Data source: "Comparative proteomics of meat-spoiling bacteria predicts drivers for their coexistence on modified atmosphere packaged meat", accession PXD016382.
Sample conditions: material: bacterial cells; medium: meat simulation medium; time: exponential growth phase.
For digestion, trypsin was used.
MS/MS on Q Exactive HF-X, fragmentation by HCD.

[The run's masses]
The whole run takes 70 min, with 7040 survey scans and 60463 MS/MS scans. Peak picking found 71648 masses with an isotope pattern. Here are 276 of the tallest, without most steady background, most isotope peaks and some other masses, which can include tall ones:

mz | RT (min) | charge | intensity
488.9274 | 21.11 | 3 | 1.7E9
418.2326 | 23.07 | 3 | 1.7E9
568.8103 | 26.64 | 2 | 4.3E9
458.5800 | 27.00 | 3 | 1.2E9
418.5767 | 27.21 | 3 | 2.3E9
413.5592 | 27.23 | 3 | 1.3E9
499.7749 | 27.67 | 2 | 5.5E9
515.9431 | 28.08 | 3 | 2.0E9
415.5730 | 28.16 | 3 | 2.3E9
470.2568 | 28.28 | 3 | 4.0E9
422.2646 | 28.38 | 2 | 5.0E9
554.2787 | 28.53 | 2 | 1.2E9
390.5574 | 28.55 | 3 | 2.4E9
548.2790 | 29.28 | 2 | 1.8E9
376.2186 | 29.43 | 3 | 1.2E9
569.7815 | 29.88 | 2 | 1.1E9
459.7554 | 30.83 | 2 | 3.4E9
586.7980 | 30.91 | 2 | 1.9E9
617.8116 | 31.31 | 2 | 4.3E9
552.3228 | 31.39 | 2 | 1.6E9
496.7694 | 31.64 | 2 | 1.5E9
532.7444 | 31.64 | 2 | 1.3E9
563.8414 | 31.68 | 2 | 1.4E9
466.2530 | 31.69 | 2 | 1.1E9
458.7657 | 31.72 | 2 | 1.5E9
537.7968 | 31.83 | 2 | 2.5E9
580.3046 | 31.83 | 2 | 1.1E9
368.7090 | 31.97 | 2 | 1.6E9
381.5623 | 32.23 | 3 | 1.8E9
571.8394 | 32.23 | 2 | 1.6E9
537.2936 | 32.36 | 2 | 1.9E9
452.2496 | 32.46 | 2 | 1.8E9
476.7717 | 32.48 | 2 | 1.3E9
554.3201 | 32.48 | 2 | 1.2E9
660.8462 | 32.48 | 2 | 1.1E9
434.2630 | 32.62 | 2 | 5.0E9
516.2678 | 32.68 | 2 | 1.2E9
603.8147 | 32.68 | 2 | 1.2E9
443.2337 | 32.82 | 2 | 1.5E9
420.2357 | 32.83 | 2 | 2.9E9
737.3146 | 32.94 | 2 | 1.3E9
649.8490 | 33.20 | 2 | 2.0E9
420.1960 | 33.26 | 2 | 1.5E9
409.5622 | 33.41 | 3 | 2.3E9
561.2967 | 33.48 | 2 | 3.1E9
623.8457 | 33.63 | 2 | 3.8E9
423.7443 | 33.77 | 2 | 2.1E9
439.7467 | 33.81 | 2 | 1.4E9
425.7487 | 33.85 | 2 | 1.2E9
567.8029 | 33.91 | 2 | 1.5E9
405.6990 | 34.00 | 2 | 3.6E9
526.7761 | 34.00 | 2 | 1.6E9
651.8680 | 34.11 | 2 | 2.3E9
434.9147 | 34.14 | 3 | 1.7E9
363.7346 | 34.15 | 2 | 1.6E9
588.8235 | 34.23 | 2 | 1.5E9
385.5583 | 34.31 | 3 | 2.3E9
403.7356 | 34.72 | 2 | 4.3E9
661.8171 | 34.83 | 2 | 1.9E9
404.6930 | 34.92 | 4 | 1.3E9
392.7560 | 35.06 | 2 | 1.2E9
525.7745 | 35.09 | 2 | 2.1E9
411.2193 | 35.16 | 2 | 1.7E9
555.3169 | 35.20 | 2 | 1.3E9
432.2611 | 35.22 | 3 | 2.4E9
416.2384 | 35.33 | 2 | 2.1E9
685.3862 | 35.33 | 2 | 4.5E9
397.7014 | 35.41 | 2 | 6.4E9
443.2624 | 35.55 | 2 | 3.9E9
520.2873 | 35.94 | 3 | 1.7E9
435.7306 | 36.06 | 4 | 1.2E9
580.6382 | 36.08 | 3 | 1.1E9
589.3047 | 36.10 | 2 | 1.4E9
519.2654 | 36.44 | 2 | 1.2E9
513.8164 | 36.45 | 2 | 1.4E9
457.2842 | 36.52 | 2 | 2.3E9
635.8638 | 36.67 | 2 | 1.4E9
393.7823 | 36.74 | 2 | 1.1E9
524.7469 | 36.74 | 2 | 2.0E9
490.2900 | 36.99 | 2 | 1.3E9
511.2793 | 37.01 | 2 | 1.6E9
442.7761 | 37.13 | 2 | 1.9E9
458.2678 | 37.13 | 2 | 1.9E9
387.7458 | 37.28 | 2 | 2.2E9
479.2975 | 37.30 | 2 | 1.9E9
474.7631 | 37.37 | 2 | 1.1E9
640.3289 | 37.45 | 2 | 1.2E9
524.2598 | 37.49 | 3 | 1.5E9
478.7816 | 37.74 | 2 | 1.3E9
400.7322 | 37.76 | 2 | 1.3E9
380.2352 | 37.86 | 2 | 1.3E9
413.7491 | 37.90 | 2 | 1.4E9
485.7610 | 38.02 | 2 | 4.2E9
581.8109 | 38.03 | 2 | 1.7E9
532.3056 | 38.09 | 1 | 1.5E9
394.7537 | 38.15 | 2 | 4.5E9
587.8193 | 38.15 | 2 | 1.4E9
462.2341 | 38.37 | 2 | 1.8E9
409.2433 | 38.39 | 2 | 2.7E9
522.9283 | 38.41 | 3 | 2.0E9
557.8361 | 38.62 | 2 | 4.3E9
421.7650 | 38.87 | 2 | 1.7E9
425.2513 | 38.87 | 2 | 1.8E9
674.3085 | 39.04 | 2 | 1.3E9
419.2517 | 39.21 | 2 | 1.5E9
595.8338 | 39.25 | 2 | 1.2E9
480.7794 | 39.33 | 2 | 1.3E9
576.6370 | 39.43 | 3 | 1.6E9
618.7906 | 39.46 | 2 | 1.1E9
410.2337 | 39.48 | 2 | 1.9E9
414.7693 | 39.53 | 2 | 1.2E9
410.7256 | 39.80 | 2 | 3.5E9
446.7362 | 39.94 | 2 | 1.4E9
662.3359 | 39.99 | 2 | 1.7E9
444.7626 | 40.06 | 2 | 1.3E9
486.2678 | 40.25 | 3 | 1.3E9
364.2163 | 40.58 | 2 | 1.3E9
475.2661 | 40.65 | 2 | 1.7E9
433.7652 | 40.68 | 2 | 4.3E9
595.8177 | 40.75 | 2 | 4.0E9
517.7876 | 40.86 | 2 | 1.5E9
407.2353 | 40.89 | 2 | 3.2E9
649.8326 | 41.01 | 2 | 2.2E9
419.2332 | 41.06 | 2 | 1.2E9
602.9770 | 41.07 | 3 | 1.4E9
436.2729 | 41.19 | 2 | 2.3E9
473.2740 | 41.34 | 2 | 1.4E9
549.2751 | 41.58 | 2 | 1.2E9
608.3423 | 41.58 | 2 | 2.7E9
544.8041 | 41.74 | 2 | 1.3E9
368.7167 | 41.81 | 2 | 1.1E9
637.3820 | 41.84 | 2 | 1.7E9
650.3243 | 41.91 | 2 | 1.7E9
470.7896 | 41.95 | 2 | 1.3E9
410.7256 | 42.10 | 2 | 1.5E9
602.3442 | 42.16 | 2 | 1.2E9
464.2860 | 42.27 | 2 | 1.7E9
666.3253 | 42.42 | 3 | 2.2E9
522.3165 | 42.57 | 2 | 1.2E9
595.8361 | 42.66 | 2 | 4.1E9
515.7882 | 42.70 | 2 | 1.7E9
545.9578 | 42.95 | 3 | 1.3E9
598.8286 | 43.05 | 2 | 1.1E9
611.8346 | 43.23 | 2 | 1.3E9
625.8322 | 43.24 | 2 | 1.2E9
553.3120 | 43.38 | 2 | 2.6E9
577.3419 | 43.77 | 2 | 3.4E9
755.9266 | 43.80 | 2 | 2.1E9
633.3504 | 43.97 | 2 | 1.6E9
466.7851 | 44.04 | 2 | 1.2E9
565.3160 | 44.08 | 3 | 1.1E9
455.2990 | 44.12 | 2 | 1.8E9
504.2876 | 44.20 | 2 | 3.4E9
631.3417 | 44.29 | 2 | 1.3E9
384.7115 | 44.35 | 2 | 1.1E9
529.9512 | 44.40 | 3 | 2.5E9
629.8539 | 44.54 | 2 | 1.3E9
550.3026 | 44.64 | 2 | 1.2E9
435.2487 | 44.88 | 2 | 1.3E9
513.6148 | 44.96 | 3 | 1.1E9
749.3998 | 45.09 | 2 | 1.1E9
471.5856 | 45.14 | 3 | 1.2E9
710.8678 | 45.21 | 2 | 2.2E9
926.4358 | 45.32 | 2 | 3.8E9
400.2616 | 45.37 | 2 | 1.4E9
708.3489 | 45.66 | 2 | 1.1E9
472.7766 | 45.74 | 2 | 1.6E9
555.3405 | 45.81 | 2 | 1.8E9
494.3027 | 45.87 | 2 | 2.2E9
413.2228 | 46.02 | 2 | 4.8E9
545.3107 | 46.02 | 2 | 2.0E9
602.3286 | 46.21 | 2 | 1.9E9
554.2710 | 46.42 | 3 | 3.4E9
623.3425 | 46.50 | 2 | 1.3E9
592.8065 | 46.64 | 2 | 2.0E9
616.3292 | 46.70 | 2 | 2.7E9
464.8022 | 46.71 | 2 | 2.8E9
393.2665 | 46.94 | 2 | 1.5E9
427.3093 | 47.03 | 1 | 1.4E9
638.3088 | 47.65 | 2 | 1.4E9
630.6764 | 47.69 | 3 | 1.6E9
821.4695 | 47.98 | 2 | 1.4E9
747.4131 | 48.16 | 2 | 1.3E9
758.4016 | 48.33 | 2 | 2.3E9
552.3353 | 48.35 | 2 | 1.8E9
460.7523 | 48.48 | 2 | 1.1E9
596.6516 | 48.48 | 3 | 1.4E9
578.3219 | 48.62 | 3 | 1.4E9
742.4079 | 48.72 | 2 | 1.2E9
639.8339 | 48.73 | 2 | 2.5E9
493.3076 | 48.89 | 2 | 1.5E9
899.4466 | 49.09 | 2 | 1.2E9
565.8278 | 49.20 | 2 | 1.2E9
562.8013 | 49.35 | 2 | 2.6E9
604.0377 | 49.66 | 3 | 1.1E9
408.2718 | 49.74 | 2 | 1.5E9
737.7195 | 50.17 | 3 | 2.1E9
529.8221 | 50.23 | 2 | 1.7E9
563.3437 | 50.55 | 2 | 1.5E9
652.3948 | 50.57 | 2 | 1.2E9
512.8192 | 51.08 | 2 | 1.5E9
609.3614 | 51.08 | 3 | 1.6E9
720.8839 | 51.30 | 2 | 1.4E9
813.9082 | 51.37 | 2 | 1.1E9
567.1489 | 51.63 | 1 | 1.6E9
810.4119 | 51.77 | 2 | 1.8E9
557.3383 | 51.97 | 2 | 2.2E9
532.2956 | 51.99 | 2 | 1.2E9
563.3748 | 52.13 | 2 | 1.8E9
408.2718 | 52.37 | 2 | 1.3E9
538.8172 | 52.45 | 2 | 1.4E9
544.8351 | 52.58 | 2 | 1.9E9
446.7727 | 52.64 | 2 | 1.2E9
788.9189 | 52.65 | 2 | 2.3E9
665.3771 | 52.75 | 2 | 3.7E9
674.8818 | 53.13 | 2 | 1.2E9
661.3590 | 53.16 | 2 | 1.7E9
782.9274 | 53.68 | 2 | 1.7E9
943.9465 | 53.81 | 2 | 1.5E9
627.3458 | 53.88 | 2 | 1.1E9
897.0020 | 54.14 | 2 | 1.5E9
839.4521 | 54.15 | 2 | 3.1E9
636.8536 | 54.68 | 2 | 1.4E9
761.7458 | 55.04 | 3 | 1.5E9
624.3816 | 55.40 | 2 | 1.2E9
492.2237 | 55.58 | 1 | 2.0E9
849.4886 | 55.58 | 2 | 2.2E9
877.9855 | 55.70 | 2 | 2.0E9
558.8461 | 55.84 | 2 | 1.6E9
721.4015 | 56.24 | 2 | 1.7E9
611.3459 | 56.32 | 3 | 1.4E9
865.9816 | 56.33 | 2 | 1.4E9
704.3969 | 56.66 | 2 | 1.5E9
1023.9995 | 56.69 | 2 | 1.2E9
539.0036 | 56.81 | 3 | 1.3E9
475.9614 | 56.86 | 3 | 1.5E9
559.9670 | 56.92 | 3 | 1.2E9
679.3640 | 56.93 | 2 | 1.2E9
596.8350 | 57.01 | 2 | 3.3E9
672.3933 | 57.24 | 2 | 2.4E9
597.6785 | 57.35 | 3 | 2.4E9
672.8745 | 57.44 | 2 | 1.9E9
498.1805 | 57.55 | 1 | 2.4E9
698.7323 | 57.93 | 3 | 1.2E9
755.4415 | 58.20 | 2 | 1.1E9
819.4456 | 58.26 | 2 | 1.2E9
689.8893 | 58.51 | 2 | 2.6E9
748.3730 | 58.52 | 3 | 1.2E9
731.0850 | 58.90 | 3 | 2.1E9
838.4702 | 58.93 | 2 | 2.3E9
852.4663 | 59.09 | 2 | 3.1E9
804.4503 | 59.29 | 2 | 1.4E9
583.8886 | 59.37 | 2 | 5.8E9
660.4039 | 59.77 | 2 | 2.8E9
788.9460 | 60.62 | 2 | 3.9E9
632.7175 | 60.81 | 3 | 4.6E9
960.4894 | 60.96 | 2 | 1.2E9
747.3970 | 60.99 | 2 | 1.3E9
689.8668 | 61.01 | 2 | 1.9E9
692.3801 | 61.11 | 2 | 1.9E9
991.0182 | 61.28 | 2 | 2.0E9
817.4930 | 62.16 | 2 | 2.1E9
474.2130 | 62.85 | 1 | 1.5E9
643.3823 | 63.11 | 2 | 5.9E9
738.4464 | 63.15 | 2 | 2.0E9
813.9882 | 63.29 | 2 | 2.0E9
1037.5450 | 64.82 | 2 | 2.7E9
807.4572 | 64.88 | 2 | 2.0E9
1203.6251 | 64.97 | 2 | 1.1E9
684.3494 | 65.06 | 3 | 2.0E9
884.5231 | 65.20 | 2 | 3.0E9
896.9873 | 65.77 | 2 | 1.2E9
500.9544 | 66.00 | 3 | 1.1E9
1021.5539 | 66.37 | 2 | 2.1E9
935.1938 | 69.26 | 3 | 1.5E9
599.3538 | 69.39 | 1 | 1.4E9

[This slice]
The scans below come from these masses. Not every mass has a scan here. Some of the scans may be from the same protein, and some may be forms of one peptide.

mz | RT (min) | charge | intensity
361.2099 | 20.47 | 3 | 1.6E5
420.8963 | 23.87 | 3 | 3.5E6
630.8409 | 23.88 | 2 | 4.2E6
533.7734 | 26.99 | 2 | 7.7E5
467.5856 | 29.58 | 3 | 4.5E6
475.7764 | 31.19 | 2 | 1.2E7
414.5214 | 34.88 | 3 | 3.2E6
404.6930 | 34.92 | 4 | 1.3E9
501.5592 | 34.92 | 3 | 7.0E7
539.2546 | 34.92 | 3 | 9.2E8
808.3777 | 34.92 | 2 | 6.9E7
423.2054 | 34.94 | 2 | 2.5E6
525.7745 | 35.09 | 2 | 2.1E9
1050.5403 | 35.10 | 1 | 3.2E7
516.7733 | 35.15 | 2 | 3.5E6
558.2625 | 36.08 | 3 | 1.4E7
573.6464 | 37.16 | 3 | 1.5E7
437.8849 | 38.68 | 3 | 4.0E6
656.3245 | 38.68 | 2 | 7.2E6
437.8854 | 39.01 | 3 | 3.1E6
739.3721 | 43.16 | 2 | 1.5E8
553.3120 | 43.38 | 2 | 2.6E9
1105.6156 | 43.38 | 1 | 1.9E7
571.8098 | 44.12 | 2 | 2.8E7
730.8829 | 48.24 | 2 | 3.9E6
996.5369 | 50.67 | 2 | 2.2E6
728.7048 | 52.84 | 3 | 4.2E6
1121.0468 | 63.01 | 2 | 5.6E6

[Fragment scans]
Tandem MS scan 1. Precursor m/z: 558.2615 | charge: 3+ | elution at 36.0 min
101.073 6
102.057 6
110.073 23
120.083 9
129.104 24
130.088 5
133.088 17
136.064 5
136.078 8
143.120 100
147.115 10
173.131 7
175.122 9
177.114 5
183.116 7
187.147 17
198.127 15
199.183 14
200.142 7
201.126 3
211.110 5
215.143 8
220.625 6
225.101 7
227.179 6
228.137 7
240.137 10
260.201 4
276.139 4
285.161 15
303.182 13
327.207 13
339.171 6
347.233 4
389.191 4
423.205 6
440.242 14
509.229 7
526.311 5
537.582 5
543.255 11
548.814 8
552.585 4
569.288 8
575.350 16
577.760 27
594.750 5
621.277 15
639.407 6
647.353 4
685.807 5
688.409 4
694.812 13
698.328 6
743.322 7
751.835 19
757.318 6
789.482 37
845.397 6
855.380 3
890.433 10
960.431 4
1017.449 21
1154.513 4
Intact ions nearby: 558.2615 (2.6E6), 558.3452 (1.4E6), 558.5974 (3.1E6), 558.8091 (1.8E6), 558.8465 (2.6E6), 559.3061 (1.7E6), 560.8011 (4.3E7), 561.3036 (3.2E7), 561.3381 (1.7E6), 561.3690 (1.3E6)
Proposed sequence: (+57.02)-LNFSHGDFEEHGAR
Certainty: 85%
Source protein: Pyruvate kinase (pyk, A0A1D2LXA8)
Fragment annotation:
102.057 → imm(E)
110.073 → imm(H)
120.083 → imm(F)
143.120 → a1+
175.122 → y1+
220.625 → y4++
225.101 → internal SH
276.139 → y5-H2O++
285.161 → b2+
303.182 → y3+
423.205 → y7++
440.242 → y4+
509.229 → y9++
552.585 → precursor-NH3+++
569.288 → y5+
577.760 → y10++
621.277 → y11++
685.807 → y12-H2O++
694.812 → y12++
698.328 → y6+
743.322 → y13-NH3++
751.835 → y13++
845.397 → y7+
960.431 → y8+
1017.449 → y9+
1154.513 → y10+

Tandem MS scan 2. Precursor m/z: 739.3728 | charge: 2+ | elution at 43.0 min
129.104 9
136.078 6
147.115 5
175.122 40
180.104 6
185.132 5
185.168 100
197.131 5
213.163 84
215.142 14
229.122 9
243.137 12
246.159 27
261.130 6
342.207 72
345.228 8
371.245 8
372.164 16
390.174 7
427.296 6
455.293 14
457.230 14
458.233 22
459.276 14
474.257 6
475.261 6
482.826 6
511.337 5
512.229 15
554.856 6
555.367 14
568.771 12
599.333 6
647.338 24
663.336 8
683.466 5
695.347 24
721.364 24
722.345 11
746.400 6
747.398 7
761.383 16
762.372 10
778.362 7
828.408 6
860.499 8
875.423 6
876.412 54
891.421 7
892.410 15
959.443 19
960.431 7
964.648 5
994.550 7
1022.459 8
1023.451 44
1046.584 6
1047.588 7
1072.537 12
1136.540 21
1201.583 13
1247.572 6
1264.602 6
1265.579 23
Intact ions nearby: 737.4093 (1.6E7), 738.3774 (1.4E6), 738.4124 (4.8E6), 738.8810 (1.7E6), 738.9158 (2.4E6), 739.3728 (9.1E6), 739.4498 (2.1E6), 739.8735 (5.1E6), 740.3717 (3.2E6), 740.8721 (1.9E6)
Proposed sequence: LVELM(+15.99)NN(+0.98)GMNVAR
Certainty: 55%
Alternatives: LVELM(+15.99)N(+0.98)NGMNVAR, probability 40%
Too few site-determining ions to place the modification firmly.
Source protein: Pyruvate kinase (pyk, A0A1D2LXA8)
Fragment annotation, assuming the first:
175.122 → y1+
185.168 → a2+
213.163 → b2+
215.142 → internal EL-CO
229.122 → internal VE
243.137 → internal EL
246.159 → y2+
261.130 → internal LM(+15.99)
342.207 → b3+
345.228 → y3+
372.164 → internal ELM(+15.99)-H2O
390.174 → internal ELM(+15.99)
427.296 → a4+
455.293 → b4+
459.276 → y4+
512.229 → y9++
568.771 → y10++
647.338 → y6+
762.372 → y7+
876.412 → y8+
1023.451 → y9+
1072.537 → y10-CH4SO+
1136.540 → y10+
1201.583 → y11-CH4SO+
1247.572 → y11-H2O+
1265.579 → y11+

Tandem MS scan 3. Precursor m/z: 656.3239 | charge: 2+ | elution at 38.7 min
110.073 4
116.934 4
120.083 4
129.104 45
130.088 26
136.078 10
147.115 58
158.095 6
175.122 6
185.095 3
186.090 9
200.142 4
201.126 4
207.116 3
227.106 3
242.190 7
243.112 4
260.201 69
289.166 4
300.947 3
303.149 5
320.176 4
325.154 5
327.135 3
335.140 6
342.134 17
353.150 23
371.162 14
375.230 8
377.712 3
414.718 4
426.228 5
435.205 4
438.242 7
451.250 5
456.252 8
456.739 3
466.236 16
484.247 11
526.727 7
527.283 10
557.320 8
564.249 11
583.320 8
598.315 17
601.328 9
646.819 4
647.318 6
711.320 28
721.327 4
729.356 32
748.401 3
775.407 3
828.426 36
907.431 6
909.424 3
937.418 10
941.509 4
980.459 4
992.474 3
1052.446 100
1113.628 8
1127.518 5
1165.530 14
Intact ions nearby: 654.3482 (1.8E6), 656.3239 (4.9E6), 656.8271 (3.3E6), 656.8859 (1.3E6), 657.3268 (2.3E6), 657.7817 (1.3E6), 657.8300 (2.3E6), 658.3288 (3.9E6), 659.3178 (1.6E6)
Proposed sequence: YRDEFPEDIK
Certainty: 99%
Source protein: GTP diphosphokinase (relP, A0A1D2LK92)
Fragment annotation:
120.083 → imm(F)
129.104 → y1-H2O+
130.088 → y1-NH3+
136.078 → imm(Y)
147.115 → y1+
227.106 → internal PE
242.190 → y2-H2O+
260.201 → y2+
303.149 → b2-NH3+
320.176 → b2+
342.134 → internal PED
375.230 → y3+
435.205 → b3+
526.727 → b8++
564.249 → b4+
583.320 → y5-H2O+
601.328 → y5+
647.318 → precursor-H2O++
711.320 → b5+
748.401 → y6+
909.424 → a7+
937.418 → b7+
992.474 → y8+
1052.446 → b8+
1165.530 → b9+

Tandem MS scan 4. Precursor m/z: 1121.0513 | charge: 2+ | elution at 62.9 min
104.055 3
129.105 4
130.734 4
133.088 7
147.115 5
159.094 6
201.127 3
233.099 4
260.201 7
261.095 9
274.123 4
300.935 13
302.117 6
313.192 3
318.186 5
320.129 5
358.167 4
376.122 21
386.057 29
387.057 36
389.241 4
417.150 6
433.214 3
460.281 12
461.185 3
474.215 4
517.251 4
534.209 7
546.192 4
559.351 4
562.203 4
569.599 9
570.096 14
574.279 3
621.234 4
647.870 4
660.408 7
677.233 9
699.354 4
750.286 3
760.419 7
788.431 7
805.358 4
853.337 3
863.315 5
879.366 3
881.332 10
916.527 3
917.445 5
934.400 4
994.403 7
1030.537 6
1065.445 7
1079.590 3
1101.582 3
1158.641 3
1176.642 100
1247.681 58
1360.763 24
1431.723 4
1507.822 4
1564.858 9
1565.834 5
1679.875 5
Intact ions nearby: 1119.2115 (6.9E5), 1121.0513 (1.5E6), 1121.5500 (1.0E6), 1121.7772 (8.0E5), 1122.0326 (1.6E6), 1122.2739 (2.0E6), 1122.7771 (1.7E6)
Proposed sequence: MEDWDGFLAPYQQTVAELK
Certainty: 99%
Source protein: GTP diphosphokinase (relP, A0A1D2LK92)
Fragment annotation:
104.055 → imm(M)
129.105 → y1-H2O+
147.115 → y1+
159.094 → imm(W)
201.127 → internal TV
233.099 → a2+
260.201 → y2+
261.095 → b2+
274.123 → internal DW-CO
302.117 → internal DW
318.186 → internal GFL
320.129 → internal DGF
376.122 → b3+
389.241 → y3+
433.214 → internal DGFL
460.281 → y4+
517.251 → internal PYQQ
534.209 → a4+
546.192 → internal EDWD
559.351 → y5+
562.203 → b4+
660.408 → y6+
677.233 → b5+
863.315 → b7-H2O+
881.332 → b7+
916.527 → y8+
994.403 → b8+
1065.445 → b9+
1079.590 → y9+
1158.641 → y10-H2O+
1176.642 → y10+
1247.681 → y11+
1360.763 → y12+
1507.822 → y13+
1564.858 → y14+
1679.875 → y15+

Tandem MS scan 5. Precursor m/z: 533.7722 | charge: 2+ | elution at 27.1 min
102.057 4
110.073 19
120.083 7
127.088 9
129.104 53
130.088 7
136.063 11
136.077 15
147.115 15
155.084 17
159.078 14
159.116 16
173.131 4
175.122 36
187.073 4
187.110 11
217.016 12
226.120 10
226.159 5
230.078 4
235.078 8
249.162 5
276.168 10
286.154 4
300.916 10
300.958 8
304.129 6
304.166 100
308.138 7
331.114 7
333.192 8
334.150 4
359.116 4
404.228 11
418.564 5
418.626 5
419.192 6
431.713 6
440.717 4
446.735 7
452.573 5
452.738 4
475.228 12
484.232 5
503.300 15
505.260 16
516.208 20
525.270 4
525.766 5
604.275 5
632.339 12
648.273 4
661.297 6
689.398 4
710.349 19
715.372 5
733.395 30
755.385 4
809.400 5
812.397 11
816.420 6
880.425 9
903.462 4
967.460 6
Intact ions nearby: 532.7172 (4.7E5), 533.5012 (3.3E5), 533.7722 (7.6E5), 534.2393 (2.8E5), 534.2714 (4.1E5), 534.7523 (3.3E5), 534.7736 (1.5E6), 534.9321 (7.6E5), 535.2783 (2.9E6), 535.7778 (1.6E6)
Proposed sequence: VSM(+15.99)TEVAGTR
Certainty: 99%
Source protein: Pyruvate kinase (pyk, A0A1D2LXA8)
Fragment annotation:
102.057 → imm(E)
159.116 → a2+
175.122 → y1+
187.110 → b2+
276.168 → y2+
333.192 → y3+
334.150 → b3+
404.228 → y4+
431.713 → y8-H2O++
440.717 → y8++
475.228 → y9-H2O++
484.232 → y9++
503.300 → y5+
632.339 → y6+
715.372 → y7-H2O+
733.395 → y7+
880.425 → y8+
903.462 → y9-CH4SO+
967.460 → y9+

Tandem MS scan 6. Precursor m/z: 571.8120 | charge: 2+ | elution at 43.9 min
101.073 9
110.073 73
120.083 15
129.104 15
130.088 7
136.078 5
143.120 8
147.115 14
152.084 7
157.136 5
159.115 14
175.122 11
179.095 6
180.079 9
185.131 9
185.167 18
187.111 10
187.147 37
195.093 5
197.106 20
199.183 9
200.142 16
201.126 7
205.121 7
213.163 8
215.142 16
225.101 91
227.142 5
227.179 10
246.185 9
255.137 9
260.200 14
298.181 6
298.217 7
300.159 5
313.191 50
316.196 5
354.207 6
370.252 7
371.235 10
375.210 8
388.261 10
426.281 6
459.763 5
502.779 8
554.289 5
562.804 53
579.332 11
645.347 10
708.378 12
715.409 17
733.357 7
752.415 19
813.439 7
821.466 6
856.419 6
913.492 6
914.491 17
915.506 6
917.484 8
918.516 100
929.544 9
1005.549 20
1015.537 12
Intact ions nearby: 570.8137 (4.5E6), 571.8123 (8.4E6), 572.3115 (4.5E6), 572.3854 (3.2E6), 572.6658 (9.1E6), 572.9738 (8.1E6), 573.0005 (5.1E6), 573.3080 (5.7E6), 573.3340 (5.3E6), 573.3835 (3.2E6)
Proposed sequence: HSPIEFVTGR
Certainty: 99%
Source protein: GTP diphosphokinase (relP, A0A1D2LK92)
Fragment annotation:
110.073 → imm(H)
120.083 → imm(F)
175.122 → y1+
197.106 → a2+
201.126 → internal VT
225.101 → b2+
298.181 → internal SPI
459.763 → y8++
562.804 → precursor-H2O++
579.332 → y5+
708.378 → y6+
821.466 → y7+
918.516 → y8+
1005.549 → y9+

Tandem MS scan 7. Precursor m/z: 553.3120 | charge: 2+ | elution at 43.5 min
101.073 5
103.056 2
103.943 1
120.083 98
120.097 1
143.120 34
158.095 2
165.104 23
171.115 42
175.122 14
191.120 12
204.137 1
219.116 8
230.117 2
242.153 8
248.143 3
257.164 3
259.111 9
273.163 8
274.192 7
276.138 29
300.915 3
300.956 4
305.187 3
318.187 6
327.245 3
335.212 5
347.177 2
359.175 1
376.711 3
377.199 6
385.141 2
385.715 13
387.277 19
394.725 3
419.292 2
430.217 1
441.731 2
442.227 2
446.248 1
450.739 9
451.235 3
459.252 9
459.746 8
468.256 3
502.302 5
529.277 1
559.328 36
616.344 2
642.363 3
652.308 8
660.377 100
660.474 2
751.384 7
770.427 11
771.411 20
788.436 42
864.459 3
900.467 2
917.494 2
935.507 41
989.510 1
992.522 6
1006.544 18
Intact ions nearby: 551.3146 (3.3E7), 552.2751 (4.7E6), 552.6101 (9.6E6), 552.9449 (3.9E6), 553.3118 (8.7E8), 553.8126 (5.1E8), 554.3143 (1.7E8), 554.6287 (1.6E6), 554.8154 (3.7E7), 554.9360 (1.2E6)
Proposed sequence: VAFQTGDIVR
Certainty: 99%
Source protein: Pyruvate kinase (pyk, A0A1D2LXA8)
Fragment annotation:
101.073 → imm(Q)
120.083 → imm(F)
143.120 → a2+
158.095 → y1-NH3+
171.115 → b2+
175.122 → y1+
191.120 → internal AF-CO
219.116 → internal AF
230.117 → internal QT
248.143 → internal FQ-CO
257.164 → y2-NH3+
274.192 → y2+
276.138 → internal FQ
318.187 → b3+
347.177 → internal AFQ
385.715 → y7-H2O++
387.277 → y3+
394.725 → y7++
446.248 → b4+
459.252 → y8-H2O++
459.746 → y8-NH3++
468.256 → y8++
502.302 → y4+
559.328 → y5+
642.363 → y6-H2O+
660.377 → y6+
770.427 → y7-H2O+
771.411 → y7-NH3+
788.436 → y7+
917.494 → y8-H2O+
935.507 → y8+
989.510 → y9-NH3+
1006.544 → y9+
Likely also present: IGALVSMETGK, 2+, precursor 553.31. Ions: y2+ 204.137, b3+ 242.153, y3+ 305.187, y6+ 652.308, y8+ 864.459, y10+ 992.522

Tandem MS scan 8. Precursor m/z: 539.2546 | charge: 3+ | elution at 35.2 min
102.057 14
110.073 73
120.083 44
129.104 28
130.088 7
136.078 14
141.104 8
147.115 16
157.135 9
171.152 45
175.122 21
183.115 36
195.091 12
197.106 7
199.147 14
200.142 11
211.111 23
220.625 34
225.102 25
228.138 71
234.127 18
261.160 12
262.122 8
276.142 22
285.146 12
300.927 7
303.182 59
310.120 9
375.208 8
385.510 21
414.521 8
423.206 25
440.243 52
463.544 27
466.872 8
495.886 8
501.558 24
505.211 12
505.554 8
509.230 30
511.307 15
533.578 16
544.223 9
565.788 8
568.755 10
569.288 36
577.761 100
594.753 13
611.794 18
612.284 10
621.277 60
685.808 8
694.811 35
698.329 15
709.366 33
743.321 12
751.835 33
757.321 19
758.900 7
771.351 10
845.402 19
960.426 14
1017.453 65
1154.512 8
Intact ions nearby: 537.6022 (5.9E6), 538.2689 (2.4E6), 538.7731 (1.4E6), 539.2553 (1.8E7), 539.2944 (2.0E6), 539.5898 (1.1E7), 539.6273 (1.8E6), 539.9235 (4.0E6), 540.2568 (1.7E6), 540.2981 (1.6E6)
Against scan 1, the neutral mass is about 57.02 Da lighter. The peaks in common include that scan's y8+, y9+, y9++, y10+, y10++, y11++, y12++ and y13++. Moved by the same mass: that scan's b2+ to 228.138.
Proposed sequence: LNFSHGDFEEHGAR
Certainty: 99%
Source protein: Pyruvate kinase (pyk, A0A1D2LXA8)
Fragment annotation:
102.057 → imm(E)
110.073 → imm(H)
120.083 → imm(F)
175.122 → y1+
195.091 → internal HG
197.106 → internal SH-CO
200.142 → a2+
211.111 → b2-NH3+
220.625 → y4++
225.102 → internal SH
228.138 → b2+
234.127 → internal NF-CO
262.122 → internal NF
276.142 → y5-H2O++
285.146 → y5++
303.182 → y3+
310.120 → internal HGD
375.208 → b3+
414.521 → y11+++
423.206 → y7++
440.243 → y4+
463.544 → y12+++
501.558 → y13+++
509.230 → y9++
533.578 → precursor-NH3+++
568.755 → y10-H2O++
569.288 → y5+
577.761 → y10++
621.277 → y11++
685.808 → y12-H2O++
694.811 → y12++
698.329 → y6+
743.321 → y13-NH3++
751.835 → y13++
771.351 → b7+
845.402 → y7+
960.426 → y8+
1017.453 → y9+
1154.512 → y10+

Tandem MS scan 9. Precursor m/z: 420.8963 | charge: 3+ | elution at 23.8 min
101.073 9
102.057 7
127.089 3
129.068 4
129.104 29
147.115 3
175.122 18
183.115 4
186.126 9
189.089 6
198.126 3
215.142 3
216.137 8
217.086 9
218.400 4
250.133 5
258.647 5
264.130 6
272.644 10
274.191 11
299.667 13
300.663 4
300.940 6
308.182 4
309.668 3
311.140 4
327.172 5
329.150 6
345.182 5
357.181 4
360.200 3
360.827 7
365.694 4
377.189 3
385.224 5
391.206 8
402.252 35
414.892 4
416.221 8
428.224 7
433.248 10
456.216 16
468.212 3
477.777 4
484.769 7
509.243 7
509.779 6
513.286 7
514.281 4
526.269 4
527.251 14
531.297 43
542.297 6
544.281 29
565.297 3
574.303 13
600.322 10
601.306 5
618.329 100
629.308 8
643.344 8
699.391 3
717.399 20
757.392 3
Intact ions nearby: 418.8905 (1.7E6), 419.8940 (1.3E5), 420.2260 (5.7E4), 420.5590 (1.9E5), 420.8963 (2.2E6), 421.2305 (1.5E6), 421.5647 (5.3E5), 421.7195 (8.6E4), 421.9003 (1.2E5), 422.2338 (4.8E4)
Proposed sequence: SKEAQVSEQVR
Certainty: 98%
Source protein: MarR family transcriptional regulator (CNY62_00785, A0A1D2KIB3)
Fragment annotation:
101.073 → imm(Q)
102.057 → imm(E)
175.122 → y1+
189.089 → internal SE-CO
198.126 → b2-H2O+
216.137 → b2+
217.086 → internal SE
264.130 → b5-NH3++
272.644 → b5++
274.191 → y2+
300.663 → y5-H2O++
309.668 → y5++
311.140 → internal EAQ-H2O
327.172 → b3-H2O+
329.150 → internal EAQ
345.182 → b3+
357.181 → b7-NH3++
365.694 → b7++
385.224 → y3-NH3+
402.252 → y3+
414.892 → precursor-H2O+++
416.221 → b4+
513.286 → y4-H2O+
526.269 → b5-H2O+
527.251 → b5-NH3+
531.297 → y4+
544.281 → b5+
600.322 → y5-H2O+
601.306 → y5-NH3+
618.329 → y5+
643.344 → b6+
699.391 → y6-H2O+
717.399 → y6+

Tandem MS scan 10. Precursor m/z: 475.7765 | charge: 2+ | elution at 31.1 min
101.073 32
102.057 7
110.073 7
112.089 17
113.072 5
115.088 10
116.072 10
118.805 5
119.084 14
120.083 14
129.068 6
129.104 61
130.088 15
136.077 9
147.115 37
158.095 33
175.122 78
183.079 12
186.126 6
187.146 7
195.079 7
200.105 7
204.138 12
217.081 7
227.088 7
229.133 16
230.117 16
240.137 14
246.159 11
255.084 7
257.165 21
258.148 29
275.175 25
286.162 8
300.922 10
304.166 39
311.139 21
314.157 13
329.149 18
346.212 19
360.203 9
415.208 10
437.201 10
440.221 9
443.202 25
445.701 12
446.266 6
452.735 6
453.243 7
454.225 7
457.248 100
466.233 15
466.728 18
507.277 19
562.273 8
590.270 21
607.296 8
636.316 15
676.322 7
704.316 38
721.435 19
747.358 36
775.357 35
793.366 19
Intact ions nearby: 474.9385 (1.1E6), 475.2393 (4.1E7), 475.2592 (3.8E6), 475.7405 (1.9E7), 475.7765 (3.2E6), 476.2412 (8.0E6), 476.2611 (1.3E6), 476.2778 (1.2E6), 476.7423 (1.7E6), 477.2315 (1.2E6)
Proposed sequence: TQFKLEGK
Certainty: 90%
Source protein: GTP diphosphokinase (relP, A0A1D2LK92)
Fragment annotation:
101.073 → imm(Q)
102.057 → imm(E)
120.083 → imm(F)
129.104 → y1-H2O+
130.088 → y1-NH3+
147.115 → y1+
186.126 → y2-H2O+
204.138 → y2+
230.117 → b2+
446.266 → y4+
721.435 → y6+

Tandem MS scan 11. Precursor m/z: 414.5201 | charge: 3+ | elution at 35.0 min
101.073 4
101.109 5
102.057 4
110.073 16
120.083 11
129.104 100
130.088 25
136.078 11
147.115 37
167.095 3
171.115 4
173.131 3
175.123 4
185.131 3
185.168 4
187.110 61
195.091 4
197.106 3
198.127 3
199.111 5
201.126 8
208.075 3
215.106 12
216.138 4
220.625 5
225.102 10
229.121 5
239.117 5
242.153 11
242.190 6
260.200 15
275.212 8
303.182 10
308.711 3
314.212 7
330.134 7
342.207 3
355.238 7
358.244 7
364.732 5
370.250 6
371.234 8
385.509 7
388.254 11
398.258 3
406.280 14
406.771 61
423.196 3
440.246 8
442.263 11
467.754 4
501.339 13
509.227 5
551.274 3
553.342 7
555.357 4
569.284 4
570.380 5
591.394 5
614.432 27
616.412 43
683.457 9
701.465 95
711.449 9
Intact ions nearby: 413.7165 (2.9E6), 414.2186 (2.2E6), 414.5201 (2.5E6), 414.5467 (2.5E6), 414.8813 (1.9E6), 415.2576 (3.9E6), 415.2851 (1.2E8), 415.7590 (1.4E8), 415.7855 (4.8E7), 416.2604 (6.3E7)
Against scan 8, this peptide measures about 374.20 Da lighter. Recurring here: scan 8's y1+, y3+, y4+, y4++, y5+, y7++ and y9++.
Proposed sequence: SHGDFEEHGAR
Certainty: 65%
Source protein: Pyruvate kinase (pyk, A0A1D2LXA8), if the peptide is right
Fragment annotation:
102.057 → imm(E)
110.073 → imm(H)
120.083 → imm(F)
175.123 → y1+
197.106 → a2+
220.625 → y4++
225.102 → b2+
303.182 → y3+
385.509 → y10+++
423.196 → y7++
440.246 → y4+
509.227 → y9++
551.274 → y5-H2O+
569.284 → y5+

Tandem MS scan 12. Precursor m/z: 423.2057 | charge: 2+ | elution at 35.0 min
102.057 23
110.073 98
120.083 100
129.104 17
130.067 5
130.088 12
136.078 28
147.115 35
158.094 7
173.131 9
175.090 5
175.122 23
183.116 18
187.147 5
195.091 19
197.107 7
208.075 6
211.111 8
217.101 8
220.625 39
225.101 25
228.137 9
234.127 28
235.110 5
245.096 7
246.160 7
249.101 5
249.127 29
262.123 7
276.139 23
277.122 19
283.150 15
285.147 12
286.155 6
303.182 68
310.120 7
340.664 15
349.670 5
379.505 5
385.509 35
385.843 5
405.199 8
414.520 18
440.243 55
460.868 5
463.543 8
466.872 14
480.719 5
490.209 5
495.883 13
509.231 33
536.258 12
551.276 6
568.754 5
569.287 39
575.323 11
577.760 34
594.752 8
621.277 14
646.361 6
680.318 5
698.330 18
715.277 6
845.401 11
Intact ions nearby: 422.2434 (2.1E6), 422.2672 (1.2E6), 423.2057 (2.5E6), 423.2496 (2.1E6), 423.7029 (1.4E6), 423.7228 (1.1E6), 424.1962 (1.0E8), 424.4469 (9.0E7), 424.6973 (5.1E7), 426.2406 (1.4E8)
Relative to scan 8, this peptide measures about 770.35 Da lighter. The two peak together, so the shorter may have broken off the longer in the ion source. The peaks in common include scan 8's y1+, y3+, y4+, y4++, y5+, y5++ and y6+.
Proposed sequence: FEEHGAR
Certainty: 99%
Source protein: Pyruvate kinase (pyk, A0A1D2LXA8)
Fragment annotation:
102.057 → imm(E)
110.073 → imm(H)
120.083 → imm(F)
158.094 → y1-NH3+
175.122 → y1+
195.091 → internal HG
220.625 → y4++
246.160 → y2+
249.127 → a2+
276.139 → y5-H2O++
277.122 → b2+
285.147 → y5++
286.155 → y3-NH3+
303.182 → y3+
340.664 → y6-H2O++
349.670 → y6++
440.243 → y4+
551.276 → y5-H2O+
569.287 → y5+
680.318 → y6-H2O+
698.330 → y6+
845.401 → precursor+

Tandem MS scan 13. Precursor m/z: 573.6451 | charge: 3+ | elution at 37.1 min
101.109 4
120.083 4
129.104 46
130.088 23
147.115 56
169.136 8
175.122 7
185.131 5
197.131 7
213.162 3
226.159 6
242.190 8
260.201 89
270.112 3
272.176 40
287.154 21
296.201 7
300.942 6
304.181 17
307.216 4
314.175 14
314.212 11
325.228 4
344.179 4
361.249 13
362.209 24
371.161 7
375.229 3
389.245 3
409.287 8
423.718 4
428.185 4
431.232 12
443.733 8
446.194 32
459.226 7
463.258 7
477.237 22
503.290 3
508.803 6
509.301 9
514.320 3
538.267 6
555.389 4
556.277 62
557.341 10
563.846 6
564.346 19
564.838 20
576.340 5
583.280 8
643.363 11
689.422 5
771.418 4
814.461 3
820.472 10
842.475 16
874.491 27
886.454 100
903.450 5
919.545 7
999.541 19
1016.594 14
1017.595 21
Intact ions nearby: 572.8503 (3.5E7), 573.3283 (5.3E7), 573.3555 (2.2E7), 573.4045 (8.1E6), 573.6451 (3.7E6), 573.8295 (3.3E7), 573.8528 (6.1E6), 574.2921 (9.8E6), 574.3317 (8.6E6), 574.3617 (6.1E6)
Proposed sequence: TKIVC(+57.02)TIGPASESVEK
Certainty: 55%
Source protein: Pyruvate kinase (pyk, A0A1D2LXA8), if the peptide is right
Fragment annotation:
130.088 → y1-NH3+
147.115 → y1+
325.228 → b3-H2O+
375.229 → y3+
423.718 → y8++
903.450 → y9+

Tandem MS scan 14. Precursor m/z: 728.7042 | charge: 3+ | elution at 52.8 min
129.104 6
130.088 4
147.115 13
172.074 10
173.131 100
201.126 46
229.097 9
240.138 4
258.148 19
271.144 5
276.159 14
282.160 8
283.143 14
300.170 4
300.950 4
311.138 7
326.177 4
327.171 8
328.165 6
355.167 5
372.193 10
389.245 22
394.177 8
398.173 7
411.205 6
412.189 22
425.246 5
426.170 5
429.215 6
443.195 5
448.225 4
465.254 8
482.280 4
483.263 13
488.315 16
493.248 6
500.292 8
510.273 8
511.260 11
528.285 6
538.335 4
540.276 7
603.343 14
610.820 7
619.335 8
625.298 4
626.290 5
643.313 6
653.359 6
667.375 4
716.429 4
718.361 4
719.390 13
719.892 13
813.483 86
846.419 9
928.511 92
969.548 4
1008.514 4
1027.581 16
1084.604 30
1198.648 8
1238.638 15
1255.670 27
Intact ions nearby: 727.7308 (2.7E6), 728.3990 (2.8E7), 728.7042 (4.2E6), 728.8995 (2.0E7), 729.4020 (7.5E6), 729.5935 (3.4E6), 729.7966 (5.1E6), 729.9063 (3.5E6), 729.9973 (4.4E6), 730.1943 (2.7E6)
Proposed sequence: DRAVFEQVTEDNYNELLK as its M+1 isotope
Certainty: 45%
Source protein: MarR family transcriptional regulator (CNY62_00785, A0A1D2KIB3), if the peptide is right
Fragment annotation:
130.088 → y1-NH3+
147.115 → y1+
300.170 → y5-NH3++
718.361 → b6+
846.419 → b7+
1008.514 → y8+

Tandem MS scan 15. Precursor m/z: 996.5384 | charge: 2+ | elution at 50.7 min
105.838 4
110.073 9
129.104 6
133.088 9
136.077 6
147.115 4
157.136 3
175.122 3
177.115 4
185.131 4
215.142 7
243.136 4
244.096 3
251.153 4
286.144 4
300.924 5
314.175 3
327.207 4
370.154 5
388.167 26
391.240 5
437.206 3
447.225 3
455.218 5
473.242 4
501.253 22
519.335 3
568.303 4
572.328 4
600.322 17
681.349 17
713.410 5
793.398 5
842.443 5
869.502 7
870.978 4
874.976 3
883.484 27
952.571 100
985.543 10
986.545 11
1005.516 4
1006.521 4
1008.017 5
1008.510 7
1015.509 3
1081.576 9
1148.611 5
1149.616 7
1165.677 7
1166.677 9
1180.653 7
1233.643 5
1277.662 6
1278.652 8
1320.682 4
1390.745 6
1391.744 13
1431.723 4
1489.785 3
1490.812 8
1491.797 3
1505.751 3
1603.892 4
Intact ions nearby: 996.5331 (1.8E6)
Proposed sequence: SYHLVIEYPVQTINGEK as its M+2 isotope
Certainty: 99%
Source protein: GTP diphosphokinase (relP, A0A1D2LK92)
Fragment annotation:
110.073 → imm(H)
129.104 → y1-H2O+
136.077 → imm(Y)
147.115 → y1+
370.154 → b3-H2O+
388.167 → b3+
447.225 → y4+
501.253 → b4+
572.328 → a5+
600.322 → b5+
713.410 → b6+
842.443 → b7+
985.543 → y9+
986.545 → y9+ iso1
1005.516 → b8+
1006.521 → b8+ iso1
1148.611 → y10+
1149.616 → y10+ iso1
1277.662 → y11+
1390.745 → y12+
1391.744 → y12+ iso1

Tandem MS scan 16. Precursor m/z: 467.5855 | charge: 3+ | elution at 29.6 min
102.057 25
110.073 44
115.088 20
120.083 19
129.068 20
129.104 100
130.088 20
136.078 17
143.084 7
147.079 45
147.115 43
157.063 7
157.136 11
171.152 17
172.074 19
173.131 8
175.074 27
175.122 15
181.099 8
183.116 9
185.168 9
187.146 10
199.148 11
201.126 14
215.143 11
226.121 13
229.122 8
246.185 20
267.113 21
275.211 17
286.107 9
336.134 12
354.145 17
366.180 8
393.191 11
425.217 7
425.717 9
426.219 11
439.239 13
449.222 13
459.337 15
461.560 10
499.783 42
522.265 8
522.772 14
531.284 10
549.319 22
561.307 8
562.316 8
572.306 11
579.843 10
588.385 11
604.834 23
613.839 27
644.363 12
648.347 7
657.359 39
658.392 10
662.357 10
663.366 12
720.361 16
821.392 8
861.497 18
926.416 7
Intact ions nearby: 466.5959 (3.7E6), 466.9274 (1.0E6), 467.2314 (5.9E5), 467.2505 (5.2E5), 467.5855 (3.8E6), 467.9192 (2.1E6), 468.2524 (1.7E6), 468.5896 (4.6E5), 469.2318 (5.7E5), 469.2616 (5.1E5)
Proposed sequence: SSEVHC(+57.02)IEAIKK
Certainty: 99%
Source protein: MarR family transcriptional regulator (CNY62_00785, A0A1D2KIB3)
Fragment annotation:
102.057 → imm(E)
110.073 → imm(H)
129.104 → y1-H2O+
130.088 → y1-NH3+
147.079 → a2+
147.115 → y1+
157.063 → b2-H2O+
175.074 → b2+
275.211 → y2+
286.107 → b3-H2O+
366.180 → internal EVH
459.337 → y4+
499.783 → y8++
549.319 → y9++
588.385 → y5+
604.834 → y10-H2O++
613.839 → y10++
648.347 → y11-H2O++
657.359 → y11++
861.497 → y7+

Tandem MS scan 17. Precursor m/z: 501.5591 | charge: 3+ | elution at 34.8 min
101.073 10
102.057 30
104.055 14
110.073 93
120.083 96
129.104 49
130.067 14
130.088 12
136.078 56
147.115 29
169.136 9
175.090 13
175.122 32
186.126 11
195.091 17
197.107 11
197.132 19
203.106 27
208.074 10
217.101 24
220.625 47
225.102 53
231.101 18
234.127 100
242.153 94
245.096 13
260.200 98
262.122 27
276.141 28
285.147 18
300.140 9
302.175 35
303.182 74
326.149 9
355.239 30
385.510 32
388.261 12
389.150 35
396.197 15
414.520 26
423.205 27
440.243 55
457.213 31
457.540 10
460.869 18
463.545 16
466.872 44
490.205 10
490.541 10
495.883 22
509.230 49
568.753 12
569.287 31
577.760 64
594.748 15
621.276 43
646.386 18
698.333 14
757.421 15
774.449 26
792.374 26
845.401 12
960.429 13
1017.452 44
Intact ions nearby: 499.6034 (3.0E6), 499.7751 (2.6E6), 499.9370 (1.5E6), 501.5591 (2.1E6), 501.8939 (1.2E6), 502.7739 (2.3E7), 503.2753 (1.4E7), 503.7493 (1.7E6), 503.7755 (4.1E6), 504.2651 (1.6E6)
Relative to scan 8, the neutral mass is about 113.09 Da lighter. The two peak together, so the shorter may have broken off the longer in the ion source. The peaks in common include scan 8's y7++, y8+, y9+, y9++, y10++, y11++, y11+++ and y12+++. Moved by the same mass: scan 8's b3+ to 262.122 (b2+ here).
Proposed sequence: NFSHGDFEEHGAR
Certainty: 99%
Source protein: Pyruvate kinase (pyk, A0A1D2LXA8)
Fragment annotation:
102.057 → imm(E)
110.073 → imm(H)
120.083 → imm(F)
175.122 → y1+
195.091 → internal HG
197.107 → internal SH-CO
220.625 → y4++
225.102 → internal SH
234.127 → a2+
245.096 → b2-NH3+
262.122 → b2+
276.141 → y5-H2O++
285.147 → y5++
303.182 → y3+
385.510 → y10+++
414.520 → y11+++
423.205 → y7++
440.243 → y4+
463.545 → y12+++
495.883 → precursor-NH3+++
509.230 → y9++
568.753 → y10-H2O++
569.287 → y5+
577.760 → y10++
621.276 → y11++
698.333 → y6+
845.401 → y7+
960.429 → y8+
1017.452 → y9+

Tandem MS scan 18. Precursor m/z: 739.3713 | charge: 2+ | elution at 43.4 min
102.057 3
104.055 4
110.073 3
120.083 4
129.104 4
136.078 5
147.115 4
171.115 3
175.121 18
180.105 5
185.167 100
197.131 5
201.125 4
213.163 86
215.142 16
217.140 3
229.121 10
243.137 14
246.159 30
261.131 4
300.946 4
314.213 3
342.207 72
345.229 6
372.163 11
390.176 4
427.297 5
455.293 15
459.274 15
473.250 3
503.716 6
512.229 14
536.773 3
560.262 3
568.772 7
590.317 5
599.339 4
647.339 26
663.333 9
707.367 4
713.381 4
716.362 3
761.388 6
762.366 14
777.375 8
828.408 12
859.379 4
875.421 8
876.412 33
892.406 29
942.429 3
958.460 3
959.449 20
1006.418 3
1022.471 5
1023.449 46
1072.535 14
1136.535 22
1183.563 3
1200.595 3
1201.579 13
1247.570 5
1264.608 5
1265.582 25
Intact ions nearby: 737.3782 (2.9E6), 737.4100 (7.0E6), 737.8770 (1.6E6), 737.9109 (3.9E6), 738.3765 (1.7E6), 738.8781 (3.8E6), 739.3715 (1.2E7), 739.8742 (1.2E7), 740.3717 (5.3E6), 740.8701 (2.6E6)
Proposed sequence: LVELM(+15.99)NN(+0.98)GMNVAR
Certainty: 98%
Source protein: Pyruvate kinase (pyk, A0A1D2LXA8)
Fragment annotation:
102.057 → imm(E)
104.055 → imm(M)
171.115 → internal VA
175.121 → y1+
185.167 → a2+
201.125 → internal VE-CO
213.163 → b2+
215.142 → internal EL-CO
229.121 → internal VE
243.137 → internal EL
246.159 → y2+
261.131 → internal LM(+15.99)
314.213 → a3+
342.207 → b3+
345.229 → y3+
372.163 → internal ELM(+15.99)-H2O
390.176 → internal ELM(+15.99)
427.297 → a4+
455.293 → b4+
459.274 → y4+
503.716 → y9-NH3++
512.229 → y9++
536.773 → y10-CH4SO++
560.262 → y10-NH3++
568.772 → y10++
590.317 → y5+
647.339 → y6+
707.367 → precursor-CH4SO++
762.366 → y7+
859.379 → y8-NH3+
876.412 → y8+
959.449 → y9-CH4SO+
1006.418 → y9-NH3+
1023.449 → y9+
1072.535 → y10-CH4SO+
1136.535 → y10+
1201.579 → y11-CH4SO+
1247.570 → y11-H2O+
1265.582 → y11+

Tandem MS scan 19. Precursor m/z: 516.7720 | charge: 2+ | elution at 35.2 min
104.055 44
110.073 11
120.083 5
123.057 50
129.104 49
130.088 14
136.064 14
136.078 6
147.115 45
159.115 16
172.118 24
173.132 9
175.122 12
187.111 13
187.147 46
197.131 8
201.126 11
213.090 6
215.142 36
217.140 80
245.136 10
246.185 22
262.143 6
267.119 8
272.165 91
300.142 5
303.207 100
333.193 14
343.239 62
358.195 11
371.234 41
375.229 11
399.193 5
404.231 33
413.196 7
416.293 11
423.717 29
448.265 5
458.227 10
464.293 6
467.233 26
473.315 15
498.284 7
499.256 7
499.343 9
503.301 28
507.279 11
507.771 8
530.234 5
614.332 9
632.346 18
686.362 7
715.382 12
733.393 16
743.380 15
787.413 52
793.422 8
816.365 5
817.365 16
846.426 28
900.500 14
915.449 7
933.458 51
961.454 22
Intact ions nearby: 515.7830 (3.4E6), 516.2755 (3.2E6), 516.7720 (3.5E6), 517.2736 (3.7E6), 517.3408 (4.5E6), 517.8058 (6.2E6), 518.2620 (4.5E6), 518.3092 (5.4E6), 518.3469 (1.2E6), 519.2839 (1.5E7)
Compared with scan 5, this peptide measures about 34.00 Da lighter. Shared peaks include scan 5's b2+, y1+, y3+, y4+, y5+ and y6+. Moved by the same mass, divided by the ion's charge: that scan's y8+ to 846.426, y8++ to 423.717, y9+ to 933.458, y9++ to 467.233.
Proposed sequence: VSMT(-18.01)EVAGTR
Certainty: 85%
Source protein: Pyruvate kinase (pyk, A0A1D2LXA8)
Fragment annotation:
104.055 → imm(M)
159.115 → a2+
175.122 → y1+
187.111 → b2+
300.142 → b3-H2O+
333.193 → y3+
358.195 → y7++
404.231 → y4+
423.717 → y8++
458.227 → y9-H2O++
467.233 → y9++
503.301 → y5+
530.234 → b5+
614.332 → y6-H2O+
632.346 → y6+
715.382 → y7+
846.426 → y8+
915.449 → y9-H2O+
933.458 → y9+

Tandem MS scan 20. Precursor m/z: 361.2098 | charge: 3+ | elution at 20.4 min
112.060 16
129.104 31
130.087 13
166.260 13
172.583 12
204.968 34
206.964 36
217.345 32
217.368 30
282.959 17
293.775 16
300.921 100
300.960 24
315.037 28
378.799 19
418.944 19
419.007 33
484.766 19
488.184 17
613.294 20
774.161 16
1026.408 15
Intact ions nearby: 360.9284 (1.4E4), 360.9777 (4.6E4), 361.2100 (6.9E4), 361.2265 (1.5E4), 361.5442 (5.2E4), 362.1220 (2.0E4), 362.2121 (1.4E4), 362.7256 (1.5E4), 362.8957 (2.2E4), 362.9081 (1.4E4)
Proposed sequence: no reliable match

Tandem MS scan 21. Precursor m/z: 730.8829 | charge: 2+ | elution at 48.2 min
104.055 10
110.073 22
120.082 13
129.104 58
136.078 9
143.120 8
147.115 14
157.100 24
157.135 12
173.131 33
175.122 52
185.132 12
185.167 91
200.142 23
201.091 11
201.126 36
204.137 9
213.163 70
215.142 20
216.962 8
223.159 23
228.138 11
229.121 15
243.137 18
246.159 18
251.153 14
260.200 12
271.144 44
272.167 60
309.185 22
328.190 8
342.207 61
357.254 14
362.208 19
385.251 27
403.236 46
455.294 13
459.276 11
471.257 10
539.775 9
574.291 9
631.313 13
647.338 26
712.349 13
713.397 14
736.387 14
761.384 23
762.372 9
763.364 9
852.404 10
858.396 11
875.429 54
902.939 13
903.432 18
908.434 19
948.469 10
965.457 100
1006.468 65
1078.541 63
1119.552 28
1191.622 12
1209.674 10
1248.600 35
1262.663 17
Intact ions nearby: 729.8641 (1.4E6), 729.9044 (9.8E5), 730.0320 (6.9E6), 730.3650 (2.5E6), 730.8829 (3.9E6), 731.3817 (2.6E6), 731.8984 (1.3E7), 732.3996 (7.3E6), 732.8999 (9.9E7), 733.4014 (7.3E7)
Against scan 18, the neutral mass is about 16.98 Da lighter. Shared peaks include scan 18's b2+, b3+, b4+, y1+, y2+, y4+ and y6+. Moved by the same mass: scan 18's y9+ to 1006.468, y10+ to 1119.552, y11+ to 1248.600.
Proposed sequence: LVELMNNGMNVAR
Certainty: 99%
Source protein: Pyruvate kinase (pyk, A0A1D2LXA8)
Fragment annotation:
104.055 → imm(M)
175.122 → y1+
185.167 → a2+
213.163 → b2+
246.159 → y2+
342.207 → b3+
455.294 → b4+
459.276 → y4+
647.338 → y6+
761.384 → y7+
858.396 → y8-NH3+
875.429 → y8+
1006.468 → y9+
1119.552 → y10+
1248.600 → y11+

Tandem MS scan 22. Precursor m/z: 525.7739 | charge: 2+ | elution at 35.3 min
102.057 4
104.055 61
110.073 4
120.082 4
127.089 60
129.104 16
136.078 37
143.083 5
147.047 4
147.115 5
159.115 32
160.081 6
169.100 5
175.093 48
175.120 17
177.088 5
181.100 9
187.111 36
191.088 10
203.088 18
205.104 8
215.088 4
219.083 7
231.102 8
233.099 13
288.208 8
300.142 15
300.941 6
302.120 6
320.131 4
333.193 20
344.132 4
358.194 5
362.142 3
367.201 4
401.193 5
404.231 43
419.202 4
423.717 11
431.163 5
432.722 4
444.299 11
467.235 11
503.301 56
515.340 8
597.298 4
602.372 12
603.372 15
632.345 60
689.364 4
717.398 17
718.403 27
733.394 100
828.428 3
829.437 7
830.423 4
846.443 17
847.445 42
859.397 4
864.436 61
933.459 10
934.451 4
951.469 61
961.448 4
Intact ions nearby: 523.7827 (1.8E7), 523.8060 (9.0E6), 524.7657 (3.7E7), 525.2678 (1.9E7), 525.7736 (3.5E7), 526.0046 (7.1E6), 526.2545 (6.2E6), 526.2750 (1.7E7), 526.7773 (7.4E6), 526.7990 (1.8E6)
Compared with scan 5, the neutral mass is about 16.00 Da lighter. Recurring here: scan 5's b2+, y1+, y3+, y4+, y5+, y6+ and y7+. Moved by the same mass, divided by the ion's charge: that scan's y8+ to 864.436, y8++ to 432.722, y9+ to 951.469.
Proposed sequence: VSMTEVAGTR
Certainty: 99%
Source protein: Pyruvate kinase (pyk, A0A1D2LXA8)
Fragment annotation:
102.057 → imm(E)
104.055 → imm(M)
159.115 → a2+
169.100 → b2-H2O+
175.120 → y1+
187.111 → b2+
191.088 → internal SM-CO
205.104 → internal MT-CO
215.088 → internal MT-H2O
219.083 → internal SM
231.102 → internal TE
233.099 → internal MT
300.142 → b3-H2O+
302.120 → internal SMT-H2O
320.131 → internal SMT
333.193 → y3+
344.132 → internal MTE-H2O
358.194 → y7-H2O++
362.142 → internal MTE
367.201 → y7++
401.193 → b4-H2O+
404.231 → y4+
419.202 → b4+
423.717 → y8-H2O++
432.722 → y8++
467.235 → y9-H2O++
503.301 → y5+
632.345 → y6+
733.394 → y7+
864.436 → y8+
933.459 → y9-H2O+
934.451 → y9-NH3+
951.469 → y9+

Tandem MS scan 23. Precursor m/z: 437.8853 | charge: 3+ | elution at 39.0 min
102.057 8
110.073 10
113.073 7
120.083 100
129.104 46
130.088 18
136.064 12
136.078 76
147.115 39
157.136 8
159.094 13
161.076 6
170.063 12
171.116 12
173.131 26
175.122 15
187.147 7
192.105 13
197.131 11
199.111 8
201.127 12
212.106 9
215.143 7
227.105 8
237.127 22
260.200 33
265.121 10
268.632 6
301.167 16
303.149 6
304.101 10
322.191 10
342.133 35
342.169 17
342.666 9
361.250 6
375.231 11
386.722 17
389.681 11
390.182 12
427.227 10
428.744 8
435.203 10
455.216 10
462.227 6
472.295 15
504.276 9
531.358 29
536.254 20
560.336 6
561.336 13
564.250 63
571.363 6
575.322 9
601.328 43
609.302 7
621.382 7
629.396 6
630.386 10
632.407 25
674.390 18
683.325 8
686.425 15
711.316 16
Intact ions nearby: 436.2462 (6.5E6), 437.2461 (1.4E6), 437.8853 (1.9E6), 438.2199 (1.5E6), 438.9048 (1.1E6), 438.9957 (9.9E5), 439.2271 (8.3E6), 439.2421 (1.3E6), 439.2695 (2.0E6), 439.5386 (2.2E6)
The same neutral mass as scan 3, in a different charge state and at about the same time. The peaks in common include that scan's b3+, b4+, b5+, y1+, y2+, y3+ and y5+.
Proposed sequence: YRDEFPEDIK
Certainty: 99%
Source protein: GTP diphosphokinase (relP, A0A1D2LK92)
Fragment annotation:
102.057 → imm(E)
120.083 → imm(F)
129.104 → y1-H2O+
130.088 → y1-NH3+
136.078 → imm(Y)
147.115 → y1+
199.111 → internal PE-CO
227.105 → internal PE
260.200 → y2+
301.167 → y5++
303.149 → b2-NH3+
342.133 → internal PED
375.231 → y3+
435.203 → b3+
504.276 → y4+
536.254 → a4+
564.250 → b4+
601.328 → y5+
683.325 → a5+
711.316 → b5+

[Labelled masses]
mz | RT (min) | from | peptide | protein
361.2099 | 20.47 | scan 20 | unlabelled | -
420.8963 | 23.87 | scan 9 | SKEAQVSEQVR | MarR family transcriptional regulator (A0A1D2KIB3)
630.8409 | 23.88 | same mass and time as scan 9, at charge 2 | SKEAQVSEQVR | MarR family transcriptional regulator (A0A1D2KIB3)
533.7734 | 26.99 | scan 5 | VSM(+15.99)TEVAGTR | pyk
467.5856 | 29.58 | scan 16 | SSEVHC(+57.02)IEAIKK | MarR family transcriptional regulator (A0A1D2KIB3)
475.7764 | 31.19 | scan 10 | TQFKLEGK | relP
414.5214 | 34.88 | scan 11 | SHGDFEEHGAR (uncertain) | pyk, if the peptide is right
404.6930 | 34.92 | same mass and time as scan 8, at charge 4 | LNFSHGDFEEHGAR | pyk
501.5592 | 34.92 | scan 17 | NFSHGDFEEHGAR | pyk
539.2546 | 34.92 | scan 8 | LNFSHGDFEEHGAR | pyk
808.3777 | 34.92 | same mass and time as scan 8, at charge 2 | LNFSHGDFEEHGAR | pyk
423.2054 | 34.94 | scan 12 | FEEHGAR | pyk
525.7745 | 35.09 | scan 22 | VSMTEVAGTR | pyk
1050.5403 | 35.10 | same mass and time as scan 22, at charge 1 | VSMTEVAGTR | pyk
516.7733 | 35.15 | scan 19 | VSMT(-18.01)EVAGTR | pyk
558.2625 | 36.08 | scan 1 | (+57.02)-LNFSHGDFEEHGAR | pyk
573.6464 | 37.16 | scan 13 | TKIVC(+57.02)TIGPASESVEK (uncertain) | pyk, if the peptide is right
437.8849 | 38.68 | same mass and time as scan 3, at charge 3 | YRDEFPEDIK | relP
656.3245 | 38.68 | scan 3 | YRDEFPEDIK | relP
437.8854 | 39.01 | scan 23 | YRDEFPEDIK | relP
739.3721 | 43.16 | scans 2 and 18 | LVELM(+15.99)NN(+0.98)GMNVAR | pyk
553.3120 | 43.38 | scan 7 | VAFQTGDIVR | pyk
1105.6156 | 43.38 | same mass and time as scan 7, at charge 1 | VAFQTGDIVR | pyk
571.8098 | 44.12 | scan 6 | HSPIEFVTGR | relP
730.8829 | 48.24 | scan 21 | LVELMNNGMNVAR | pyk
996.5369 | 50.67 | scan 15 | SYHLVIEYPVQTINGEK as its M+2 isotope | relP
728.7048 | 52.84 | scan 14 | DRAVFEQVTEDNYNELLK as its M+1 isotope (only a guess) | MarR family transcriptional regulator (A0A1D2KIB3), if the peptide is right
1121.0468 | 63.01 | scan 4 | MEDWDGFLAPYQQTVAELK | relP

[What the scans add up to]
- Scans 1, 2, 5, 7, 8, 12, 17, 18, 19, 21 and 22: 6 peptides of Pyruvate kinase (pyk, A0A1D2LXA8). These scans cover residues 20-46 and 83-102 of its 474 residues. Scans 11 and 13 may belong here too.
- Scans 3, 4, 6, 10, 15 and 23: 5 peptides of GTP diphosphokinase (relP, A0A1D2LK92). These scans cover residues 1-19, 27-44, 117-133 and 160-169 of its 216 residues.
- Scans 9 and 16: 2 peptides of MarR family transcriptional regulator (CNY62_00785, A0A1D2KIB3). These scans cover residues 2-12 and 35-46 of its 155 residues. Scan 14 may belong here too.